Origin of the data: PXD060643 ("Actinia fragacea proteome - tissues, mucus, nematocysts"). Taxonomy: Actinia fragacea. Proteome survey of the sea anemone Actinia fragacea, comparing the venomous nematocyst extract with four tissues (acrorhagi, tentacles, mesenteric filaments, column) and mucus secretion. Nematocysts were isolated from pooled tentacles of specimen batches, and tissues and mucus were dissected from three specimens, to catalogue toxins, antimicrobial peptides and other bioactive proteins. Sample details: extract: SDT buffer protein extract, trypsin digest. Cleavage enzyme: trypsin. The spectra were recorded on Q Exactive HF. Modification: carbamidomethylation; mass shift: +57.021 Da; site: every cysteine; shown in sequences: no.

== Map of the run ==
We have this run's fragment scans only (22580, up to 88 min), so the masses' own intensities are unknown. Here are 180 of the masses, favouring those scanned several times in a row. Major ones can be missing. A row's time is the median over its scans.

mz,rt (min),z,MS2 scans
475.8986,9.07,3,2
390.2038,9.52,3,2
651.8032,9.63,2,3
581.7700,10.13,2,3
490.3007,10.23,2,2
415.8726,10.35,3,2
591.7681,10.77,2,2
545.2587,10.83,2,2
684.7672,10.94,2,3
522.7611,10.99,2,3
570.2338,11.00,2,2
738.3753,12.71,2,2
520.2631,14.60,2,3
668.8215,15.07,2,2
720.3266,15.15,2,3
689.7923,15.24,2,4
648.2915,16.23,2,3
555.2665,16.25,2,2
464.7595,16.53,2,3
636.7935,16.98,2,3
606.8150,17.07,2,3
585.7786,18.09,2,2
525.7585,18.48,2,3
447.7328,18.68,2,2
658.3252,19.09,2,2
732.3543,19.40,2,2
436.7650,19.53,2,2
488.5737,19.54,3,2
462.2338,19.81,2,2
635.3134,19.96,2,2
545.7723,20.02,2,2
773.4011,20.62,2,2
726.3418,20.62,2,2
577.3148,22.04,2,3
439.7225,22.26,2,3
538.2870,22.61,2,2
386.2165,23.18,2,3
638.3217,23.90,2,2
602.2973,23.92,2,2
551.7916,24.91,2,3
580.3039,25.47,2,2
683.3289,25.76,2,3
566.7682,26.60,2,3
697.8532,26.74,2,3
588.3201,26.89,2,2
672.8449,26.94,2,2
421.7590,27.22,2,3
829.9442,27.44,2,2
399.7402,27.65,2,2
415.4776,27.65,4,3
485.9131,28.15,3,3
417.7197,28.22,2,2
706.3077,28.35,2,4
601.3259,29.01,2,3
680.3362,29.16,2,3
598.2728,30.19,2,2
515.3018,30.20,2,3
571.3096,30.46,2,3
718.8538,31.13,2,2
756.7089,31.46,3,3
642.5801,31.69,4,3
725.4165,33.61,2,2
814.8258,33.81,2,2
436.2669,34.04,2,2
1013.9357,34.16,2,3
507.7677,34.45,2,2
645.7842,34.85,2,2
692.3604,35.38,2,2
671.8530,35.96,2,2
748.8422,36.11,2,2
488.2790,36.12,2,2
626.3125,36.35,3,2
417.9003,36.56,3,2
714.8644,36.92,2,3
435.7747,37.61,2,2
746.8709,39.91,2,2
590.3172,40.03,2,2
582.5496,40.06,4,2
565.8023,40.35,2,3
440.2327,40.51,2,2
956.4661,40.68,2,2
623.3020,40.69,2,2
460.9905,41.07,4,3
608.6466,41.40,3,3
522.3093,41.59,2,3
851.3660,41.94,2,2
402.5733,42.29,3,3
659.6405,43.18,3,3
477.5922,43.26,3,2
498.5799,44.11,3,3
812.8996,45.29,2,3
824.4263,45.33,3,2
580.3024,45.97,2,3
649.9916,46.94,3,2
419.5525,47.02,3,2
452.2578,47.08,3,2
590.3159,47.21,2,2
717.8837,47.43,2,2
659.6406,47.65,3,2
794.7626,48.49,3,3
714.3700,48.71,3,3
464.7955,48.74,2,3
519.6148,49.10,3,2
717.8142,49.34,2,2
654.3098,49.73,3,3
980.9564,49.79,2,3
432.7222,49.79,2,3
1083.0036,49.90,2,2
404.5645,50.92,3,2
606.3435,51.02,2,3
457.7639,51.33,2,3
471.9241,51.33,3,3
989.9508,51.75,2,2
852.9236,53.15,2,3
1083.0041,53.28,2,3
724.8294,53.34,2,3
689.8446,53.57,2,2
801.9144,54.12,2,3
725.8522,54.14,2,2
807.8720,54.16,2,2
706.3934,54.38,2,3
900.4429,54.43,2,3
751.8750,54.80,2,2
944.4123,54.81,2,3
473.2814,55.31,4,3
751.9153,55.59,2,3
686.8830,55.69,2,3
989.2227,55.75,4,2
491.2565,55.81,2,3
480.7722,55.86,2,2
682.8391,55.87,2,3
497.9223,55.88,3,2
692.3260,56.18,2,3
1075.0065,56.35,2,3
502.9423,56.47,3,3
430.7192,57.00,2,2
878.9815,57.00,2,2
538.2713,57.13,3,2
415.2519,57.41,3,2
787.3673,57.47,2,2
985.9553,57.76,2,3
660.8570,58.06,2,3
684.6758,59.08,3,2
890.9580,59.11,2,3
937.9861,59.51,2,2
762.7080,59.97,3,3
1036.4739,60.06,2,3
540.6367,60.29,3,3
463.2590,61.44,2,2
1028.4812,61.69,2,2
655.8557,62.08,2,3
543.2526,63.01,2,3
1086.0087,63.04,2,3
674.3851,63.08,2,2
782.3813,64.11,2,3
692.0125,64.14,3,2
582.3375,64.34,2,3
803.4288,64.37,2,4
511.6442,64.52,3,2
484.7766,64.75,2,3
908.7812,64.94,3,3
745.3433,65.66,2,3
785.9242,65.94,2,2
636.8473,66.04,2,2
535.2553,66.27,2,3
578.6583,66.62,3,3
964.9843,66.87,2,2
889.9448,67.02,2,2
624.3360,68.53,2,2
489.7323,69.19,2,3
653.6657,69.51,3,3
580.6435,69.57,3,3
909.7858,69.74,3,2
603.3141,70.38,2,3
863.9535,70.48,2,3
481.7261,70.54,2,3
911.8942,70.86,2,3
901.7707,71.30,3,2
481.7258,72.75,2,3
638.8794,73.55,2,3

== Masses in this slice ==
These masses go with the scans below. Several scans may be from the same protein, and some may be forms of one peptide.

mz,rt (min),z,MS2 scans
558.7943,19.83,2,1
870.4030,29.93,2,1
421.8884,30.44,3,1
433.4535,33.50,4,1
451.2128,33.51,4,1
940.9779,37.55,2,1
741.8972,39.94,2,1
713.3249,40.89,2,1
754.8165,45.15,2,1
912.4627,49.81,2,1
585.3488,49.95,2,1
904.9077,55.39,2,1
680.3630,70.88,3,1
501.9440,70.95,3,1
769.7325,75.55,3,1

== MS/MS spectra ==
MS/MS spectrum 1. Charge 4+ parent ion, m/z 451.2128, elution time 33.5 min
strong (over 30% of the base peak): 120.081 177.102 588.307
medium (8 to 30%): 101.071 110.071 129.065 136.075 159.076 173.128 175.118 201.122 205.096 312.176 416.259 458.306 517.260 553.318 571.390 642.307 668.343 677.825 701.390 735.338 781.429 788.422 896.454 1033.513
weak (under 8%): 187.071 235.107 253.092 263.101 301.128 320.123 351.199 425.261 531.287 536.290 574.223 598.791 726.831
First choice: AGGFDASYHDLDQIHR
ID confidence: very high, 99%
Peak annotations:
175.118: y(1)
312.176: y(2)
425.261: y(3)
553.318: y(4)
668.343: y(5)
781.429: y(6)
896.454: y(7)
1033.513: y(8)
517.260: y(8)++
598.791: y(9)++
642.307: y(10)++
677.825: y(11)++
735.338: y(12)++
129.065: b(2)
536.290: y(4)-NH3
726.831: y(12)-NH3++
101.071: a(2)
159.076: internal AS
177.102: internal GF-CO
187.071: internal DA
205.096: internal GF
235.107: internal FD-CO
253.092: internal HD
263.101: internal FD
301.128: internal YH
320.123: internal GFD
110.071: Imm-H
120.081: Imm-F
136.075: Imm-Y

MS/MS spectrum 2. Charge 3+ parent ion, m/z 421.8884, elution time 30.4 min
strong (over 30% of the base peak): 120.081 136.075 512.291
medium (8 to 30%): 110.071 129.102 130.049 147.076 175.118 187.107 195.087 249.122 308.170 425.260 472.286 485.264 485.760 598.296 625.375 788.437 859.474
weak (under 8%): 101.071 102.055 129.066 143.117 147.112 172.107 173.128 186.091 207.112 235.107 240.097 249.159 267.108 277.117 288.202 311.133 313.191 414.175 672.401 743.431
First choice: FEQAYLSHIR
ID confidence: very high, 99%
Peak annotations:
175.118: y(1)
288.202: y(2)
425.260: y(3)
512.291: y(4)
625.375: y(5)
313.191: y(5)++
788.437: y(6)
859.474: y(7)
277.117: b(2)
485.264: y(8)-H2O++
485.760: y(8)-NH3++
249.122: a(2)
207.112: internal AY-CO
235.107: internal AY
101.071: Imm-Q
102.055: Imm-E
110.071: Imm-H
120.081: Imm-F
136.075: Imm-Y

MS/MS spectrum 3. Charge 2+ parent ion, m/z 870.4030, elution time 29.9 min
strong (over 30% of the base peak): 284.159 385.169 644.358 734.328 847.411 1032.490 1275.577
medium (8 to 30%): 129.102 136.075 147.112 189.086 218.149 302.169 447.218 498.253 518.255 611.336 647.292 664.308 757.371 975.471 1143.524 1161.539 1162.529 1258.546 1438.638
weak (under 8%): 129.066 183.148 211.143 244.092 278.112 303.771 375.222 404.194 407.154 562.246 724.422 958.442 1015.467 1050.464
First choice: TSIYNEGQISEANDAK
ID confidence: high, 90%
Peak annotations:
147.112: y(1)
218.149: y(2)
447.218: y(4)
518.255: y(5)
647.292: y(6)
734.328: y(7)
847.411: y(8)
975.471: y(9)
1032.490: y(10)
1161.539: y(11)
1275.577: y(12)
1438.638: y(13)
189.086: b(2)
302.169: b(3)
129.102: y(1)-H2O
958.442: y(9)-NH3
1015.467: y(10)-NH3
1143.524: y(11)-H2O
1258.546: y(12)-NH3
284.159: b(3)-H2O
562.246: b(5)-NH3
244.092: internal NE
278.112: internal YN
407.154: internal YNE
136.075: Imm-Y

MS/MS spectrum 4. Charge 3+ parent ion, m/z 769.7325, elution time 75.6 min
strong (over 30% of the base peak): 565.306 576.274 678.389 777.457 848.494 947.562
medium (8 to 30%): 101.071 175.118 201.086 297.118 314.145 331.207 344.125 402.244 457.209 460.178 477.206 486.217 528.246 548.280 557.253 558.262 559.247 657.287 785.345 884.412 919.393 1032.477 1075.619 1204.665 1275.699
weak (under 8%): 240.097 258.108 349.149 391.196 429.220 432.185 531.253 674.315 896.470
First choice: QGQYVPMDIAEQVAVIYAGVR
ID confidence: very high, 99%
Peak annotations:
175.118: y(1)
331.207: y(3)
402.244: y(4)
565.306: y(5)
678.389: y(6)
777.457: y(7)
848.494: y(8)
947.562: y(9)
1075.619: y(10)
1204.665: y(11)
1275.699: y(12)
314.145: b(3)
477.206: b(4)
576.274: b(5)
919.393: b(8)
1032.477: b(9)
548.280: y(5)-NH3
297.118: b(3)-NH3
460.178: b(4)-NH3
558.262: b(5)-H2O
559.247: b(5)-NH3
101.071: a(1)
201.086: internal AE
240.097: internal EQ-H2O
258.108: internal EQ
344.125: internal PMD
349.149: internal GQY
391.196: internal QYV
457.209: internal PMDI
528.246: internal PMDIA
657.287: internal PMDIAE

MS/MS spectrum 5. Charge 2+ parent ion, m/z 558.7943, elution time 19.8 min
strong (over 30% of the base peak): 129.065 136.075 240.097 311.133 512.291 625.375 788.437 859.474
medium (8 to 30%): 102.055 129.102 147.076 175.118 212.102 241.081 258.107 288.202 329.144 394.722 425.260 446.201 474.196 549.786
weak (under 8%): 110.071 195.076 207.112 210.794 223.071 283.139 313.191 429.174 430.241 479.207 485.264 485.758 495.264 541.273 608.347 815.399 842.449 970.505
Relative to scan 2, the neutral mass is about 147.07 Da lighter. Shared peaks include scan 2's y(1), y(2), y(3), y(4), y(5), y(5)++, y(6) and y(7).
First choice: EQAYLSHIR
ID confidence: very high, 99%
Peak annotations:
175.118: y(1)
288.202: y(2)
425.260: y(3)
512.291: y(4)
625.375: y(5)
313.191: y(5)++
788.437: y(6)
394.722: y(6)++
859.474: y(7)
430.241: y(7)++
258.107: b(2)
329.144: b(3)
495.264: y(4)-NH3
608.347: y(5)-NH3
842.449: y(7)-NH3
970.505: y(8)-NH3
485.264: y(8)-H2O++
485.758: y(8)-NH3++
240.097: b(2)-H2O
241.081: b(2)-NH3
311.133: b(3)-H2O
474.196: b(4)-H2O
102.055: a(1)
549.786: prec-H2O++
110.071: Imm-H
136.075: Imm-Y

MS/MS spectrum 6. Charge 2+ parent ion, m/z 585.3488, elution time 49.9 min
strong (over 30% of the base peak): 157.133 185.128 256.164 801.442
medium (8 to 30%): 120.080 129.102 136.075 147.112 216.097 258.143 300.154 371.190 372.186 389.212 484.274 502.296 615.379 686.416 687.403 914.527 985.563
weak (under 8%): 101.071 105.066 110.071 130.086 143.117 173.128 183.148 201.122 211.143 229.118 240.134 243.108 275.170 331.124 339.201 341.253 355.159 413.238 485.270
First choice: AIAIDAIINQK
ID confidence: very high, 99%
Peak annotations:
147.112: y(1)
275.170: y(2)
389.212: y(3)
502.296: y(4)
615.379: y(5)
686.416: y(6)
801.442: y(7)
914.527: y(8)
985.563: y(9)
185.128: b(2)
256.164: b(3)
484.274: b(5)
129.102: y(1)-H2O
130.086: y(1)-NH3
258.143: y(2)-NH3
372.186: y(3)-NH3
485.270: y(4)-NH3
157.133: a(2)
201.122: internal ID-CO
229.118: internal ID
243.108: internal NQ
300.154: internal AID
371.190: internal AIDA
413.238: internal IAID
101.071: Imm-Q

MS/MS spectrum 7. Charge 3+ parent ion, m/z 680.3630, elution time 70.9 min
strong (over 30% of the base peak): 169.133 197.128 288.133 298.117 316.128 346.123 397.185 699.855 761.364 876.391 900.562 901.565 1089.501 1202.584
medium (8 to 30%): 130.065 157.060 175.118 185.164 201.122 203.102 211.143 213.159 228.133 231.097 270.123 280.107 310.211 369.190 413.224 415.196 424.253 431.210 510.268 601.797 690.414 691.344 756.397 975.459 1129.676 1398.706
First choice: EWVILPVLNVDGYQHTR
ID confidence: very high, 99%
Peak annotations:
175.118: y(1)
413.224: y(3)
761.364: y(6)
876.391: y(7)
975.459: y(8)
1089.501: y(9)
1202.584: y(10)
601.797: y(10)++
1398.706: y(12)
699.855: y(12)++
756.397: y(13)++
316.128: b(2)
415.196: b(3)
691.344: y(12)-NH3++
298.117: b(2)-H2O
397.185: b(3)-H2O
510.268: b(4)-H2O
288.133: a(2)
169.133: internal PV-CO
185.164: internal VI-CO
197.128: internal PV
211.143: internal LP
213.159: internal VI
228.133: internal LN
310.211: internal LPV
424.253: internal PVLN

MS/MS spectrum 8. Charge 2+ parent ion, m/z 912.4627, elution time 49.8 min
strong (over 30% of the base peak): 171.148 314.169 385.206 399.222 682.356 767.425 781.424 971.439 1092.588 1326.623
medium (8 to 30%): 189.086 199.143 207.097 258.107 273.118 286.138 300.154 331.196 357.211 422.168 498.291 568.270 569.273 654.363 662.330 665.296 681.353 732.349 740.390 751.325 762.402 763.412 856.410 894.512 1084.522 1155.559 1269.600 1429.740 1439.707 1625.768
First choice: VVDALGNAIDGHGPITSST
ID confidence: very high, 99%
Peak annotations:
207.097: y(2)
662.330: y(7)
856.410: y(9)
971.439: y(10)
1084.522: y(11)
1155.559: y(12)
1269.600: y(13)
1326.623: y(14)
1439.707: y(15)
1625.768: y(17)
199.143: b(2)
314.169: b(3)
385.206: b(4)
498.291: b(5)
740.390: b(8)
1429.740: b(15)
189.086: y(2)-H2O
569.273: y(12)-H2O++
171.148: a(2)
357.211: a(4)
286.138: internal VDA
300.154: internal DAL
399.222: internal VDAL

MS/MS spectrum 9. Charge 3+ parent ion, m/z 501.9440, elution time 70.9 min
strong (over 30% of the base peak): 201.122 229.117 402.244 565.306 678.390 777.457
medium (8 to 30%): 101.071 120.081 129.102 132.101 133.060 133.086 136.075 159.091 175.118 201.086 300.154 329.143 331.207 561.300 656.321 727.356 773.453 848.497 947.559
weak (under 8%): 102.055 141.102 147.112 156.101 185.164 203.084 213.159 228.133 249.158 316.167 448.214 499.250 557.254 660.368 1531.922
Against scan 4, the neutral mass is about 803.37 Da lighter. Shared peaks include that scan's y(1), y(3), y(4), y(5), y(6), y(7), y(8) and y(9). Moved by the same mass: scan 4's b(9) to 229.117 (b(2) here).
First choice: DIAEQVAVIYAGVR
ID confidence: very high, 99%
Peak annotations:
175.118: y(1)
331.207: y(3)
402.244: y(4)
565.306: y(5)
678.390: y(6)
777.457: y(7)
848.497: y(8)
947.559: y(9)
229.117: b(2)
300.154: b(3)
557.254: b(5)
656.321: b(6)
727.356: b(7)
201.122: a(2)
185.164: internal VI-CO
201.086: internal AE
213.159: internal VI
228.133: internal QV
329.143: internal AEQ
101.071: Imm-Q
102.055: Imm-E
136.075: Imm-Y

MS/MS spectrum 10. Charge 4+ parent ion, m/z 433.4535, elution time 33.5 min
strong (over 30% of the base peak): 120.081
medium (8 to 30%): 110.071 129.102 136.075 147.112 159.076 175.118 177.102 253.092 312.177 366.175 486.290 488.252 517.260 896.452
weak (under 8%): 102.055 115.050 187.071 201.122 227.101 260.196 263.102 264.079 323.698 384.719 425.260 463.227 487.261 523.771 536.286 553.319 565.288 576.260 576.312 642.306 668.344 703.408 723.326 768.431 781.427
Against scan 1, this peptide measures about 71.04 Da lighter. Shared peaks include that scan's y(2), y(3), y(4), y(5), y(6), y(7), y(8)++ and y(10)++.
First choice: GGFDASYHDLDQIHR
ID confidence: very high, 99%
Peak annotations:
175.118: y(1)
312.177: y(2)
425.260: y(3)
553.319: y(4)
668.344: y(5)
781.427: y(6)
896.452: y(7)
517.260: y(8)++
642.306: y(10)++
115.050: b(2)
159.076: internal AS
187.071: internal DA
253.092: internal HD
263.102: internal FD
366.175: internal HDL
110.071: Imm-H
120.081: Imm-F
136.075: Imm-Y

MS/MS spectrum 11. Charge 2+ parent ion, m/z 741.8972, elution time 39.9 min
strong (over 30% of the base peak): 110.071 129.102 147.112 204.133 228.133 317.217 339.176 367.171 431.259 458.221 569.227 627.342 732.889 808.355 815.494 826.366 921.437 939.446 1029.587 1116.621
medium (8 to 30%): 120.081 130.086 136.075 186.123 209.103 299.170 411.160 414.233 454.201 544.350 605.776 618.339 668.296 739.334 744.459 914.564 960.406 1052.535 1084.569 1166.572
First choice: ASAHSDVASIINLGK
ID confidence: very high, 99%
Peak annotations:
147.112: y(1)
204.133: y(2)
317.217: y(3)
431.259: y(4)
744.459: y(7)
815.494: y(8)
914.564: y(9)
1029.587: y(10)
1116.621: y(11)
627.342: y(12)++
367.171: b(4)
454.201: b(5)
569.227: b(6)
668.296: b(7)
739.334: b(8)
826.366: b(9)
939.446: b(10)
1052.535: b(11)
1166.572: b(12)
129.102: y(1)-H2O
130.086: y(1)-NH3
186.123: y(2)-H2O
414.233: y(4)-NH3
618.339: y(12)-H2O++
808.355: b(9)-H2O
921.437: b(10)-H2O
339.176: a(4)
732.889: prec-H2O++
209.103: internal AH
228.133: internal IN
411.160: internal AHSD
110.071: Imm-H

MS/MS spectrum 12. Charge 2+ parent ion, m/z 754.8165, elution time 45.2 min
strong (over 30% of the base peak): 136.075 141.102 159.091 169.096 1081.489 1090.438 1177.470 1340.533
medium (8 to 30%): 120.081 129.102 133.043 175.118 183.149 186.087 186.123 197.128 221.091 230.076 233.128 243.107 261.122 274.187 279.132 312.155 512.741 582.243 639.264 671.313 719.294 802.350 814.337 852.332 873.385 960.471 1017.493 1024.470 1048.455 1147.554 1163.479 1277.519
First choice: APYSGCAMGEYFR
ID confidence: very high, 99%
Peak annotations:
175.118: y(1)
671.313: y(5)
802.350: y(6)
873.385: y(7)
1090.438: y(9)
1177.470: y(10)
1340.533: y(11)
719.294: y(12)++
169.096: b(2)
141.102: a(2)
233.128: internal PY-CO
261.122: internal PY
120.081: Imm-F
133.043: Imm-C(cam)
136.075: Imm-Y

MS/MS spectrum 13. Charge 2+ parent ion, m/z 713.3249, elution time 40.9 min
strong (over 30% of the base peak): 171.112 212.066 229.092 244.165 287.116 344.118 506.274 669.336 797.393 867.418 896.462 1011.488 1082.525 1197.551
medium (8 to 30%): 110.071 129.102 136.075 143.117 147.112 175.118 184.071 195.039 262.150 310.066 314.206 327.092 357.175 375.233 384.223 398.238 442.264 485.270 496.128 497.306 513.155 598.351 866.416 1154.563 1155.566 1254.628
First choice: NNDADVQYMLSR
ID confidence: very high, 99%
Peak annotations:
175.118: y(1)
262.150: y(2)
375.233: y(3)
506.274: y(4)
669.336: y(5)
797.393: y(6)
896.462: y(7)
1011.488: y(8)
1082.525: y(9)
1197.551: y(10)
229.092: b(2)
344.118: b(3)
212.066: b(2)-NH3
327.092: b(3)-NH3
513.155: b(5)-NH3
136.075: Imm-Y

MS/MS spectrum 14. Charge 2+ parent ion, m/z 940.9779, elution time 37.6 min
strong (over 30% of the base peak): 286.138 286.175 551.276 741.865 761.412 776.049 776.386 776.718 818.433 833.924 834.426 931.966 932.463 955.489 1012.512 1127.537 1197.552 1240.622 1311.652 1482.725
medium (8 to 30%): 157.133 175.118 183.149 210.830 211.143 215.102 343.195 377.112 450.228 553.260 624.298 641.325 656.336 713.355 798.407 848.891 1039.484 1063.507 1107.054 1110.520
First choice: VDALGNAIDGHGPITSSTR
ID confidence: very high, 99%
Peak annotations:
175.118: y(1)
450.228: y(4)
551.276: y(5)
761.412: y(7)
818.433: y(8)
955.489: y(9)
1012.512: y(10)
1127.537: y(11)
1240.622: y(12)
1311.652: y(13)
656.336: y(13)++
713.355: y(14)++
1482.725: y(15)
741.865: y(15)++
798.407: y(16)++
833.924: y(17)++
215.102: b(2)
286.138: b(3)
641.325: b(7)
1063.507: b(11)
1110.520: y(11)-NH3
553.260: b(6)-NH3
624.298: b(7)-NH3
931.966: prec-H2O++
932.463: prec-NH3++
183.149: internal PI-CO
211.143: internal PI
834.426: y(17)++ isotope

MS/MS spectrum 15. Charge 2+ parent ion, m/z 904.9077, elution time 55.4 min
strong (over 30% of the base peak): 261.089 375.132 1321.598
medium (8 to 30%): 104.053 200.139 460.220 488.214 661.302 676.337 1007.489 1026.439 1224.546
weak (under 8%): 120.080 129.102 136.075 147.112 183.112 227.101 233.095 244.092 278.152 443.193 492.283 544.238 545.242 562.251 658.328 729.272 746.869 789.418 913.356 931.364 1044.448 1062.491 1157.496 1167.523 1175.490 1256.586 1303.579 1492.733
First choice: MENIPGCGGGGWTTIMK
ID confidence: very high, 99%
Peak annotations:
147.112: y(1)
278.152: y(2)
492.283: y(4)
1007.489: y(10)
1167.523: y(11)
1224.546: y(12)
1321.598: y(13)
661.302: y(13)++
261.089: b(2)
375.132: b(3)
488.214: b(4)
129.102: y(1)-H2O
1303.579: y(13)-H2O
233.095: a(2)
460.220: a(4)
244.092: internal EN
104.053: Imm-M

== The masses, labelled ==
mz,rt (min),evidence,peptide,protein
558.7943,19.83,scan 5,EQAYLSHIR,ATP synthase subunit alpha (A0A6P8ICY6)
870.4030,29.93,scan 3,TSIYNEGQISEANDAK,ATP synthase subunit alpha (A0A6P8ICY6)
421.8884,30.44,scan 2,FEQAYLSHIR,ATP synthase subunit alpha (A0A6P8ICY6)
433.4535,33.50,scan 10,GGFDASYHDLDQIHR,Carboxypeptidase B-like (A0A6P8IYZ4)
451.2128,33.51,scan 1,AGGFDASYHDLDQIHR,Carboxypeptidase B-like (A0A6P8IYZ4)
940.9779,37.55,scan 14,VDALGNAIDGHGPITSSTR,ATP synthase subunit alpha (A0A6P8ICY6)
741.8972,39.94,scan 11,ASAHSDVASIINLGK,Carboxypeptidase B-like (A0A6P8IYZ4)
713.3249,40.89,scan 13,NNDADVQYMLSR,Carboxypeptidase B-like (A0A6P8IYZ4)
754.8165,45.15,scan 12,APYSGCAMGEYFR,ATP synthase subunit alpha (A0A6P8ICY6)
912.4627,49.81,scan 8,VVDALGNAIDGHGPITSST,ATP synthase subunit alpha (A0A6P8ICY6)
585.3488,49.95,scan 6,AIAIDAIINQK,ATP synthase subunit alpha (A0A6P8ICY6)
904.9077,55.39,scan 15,MENIPGCGGGGWTTIMK,Uncharacterized skeletal organic matrix protein 5-like (A0A6P8HAA5)
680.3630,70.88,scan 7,EWVILPVLNVDGYQHTR,Carboxypeptidase B-like (A0A6P8IYZ4)
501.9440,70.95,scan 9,DIAEQVAVIYAGVR,ATP synthase subunit alpha (A0A6P8ICY6)
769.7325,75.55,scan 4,QGQYVPMDIAEQVAVIYAGVR,ATP synthase subunit alpha (A0A6P8ICY6)

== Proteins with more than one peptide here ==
- Scans 1, 7, 10, 11 and 13: 5 peptides of Carboxypeptidase B-like (LOC116306475, A0A6P8IYZ4, Actinia tenebrosa). These scans cover residues 109-124, 130-144, 195-206 and 208-224 of its 410 residues.
- Scans 2, 3, 4, 5, 6, 8, 9, 12 and 14: 9 peptides of ATP synthase subunit alpha (LOC116299282, A0A6P8ICY6, Actinia tenebrosa). These scans cover residues 152-171, 222-232, 291-303, 475-495, 509-518 and 526-541 of its 554 residues.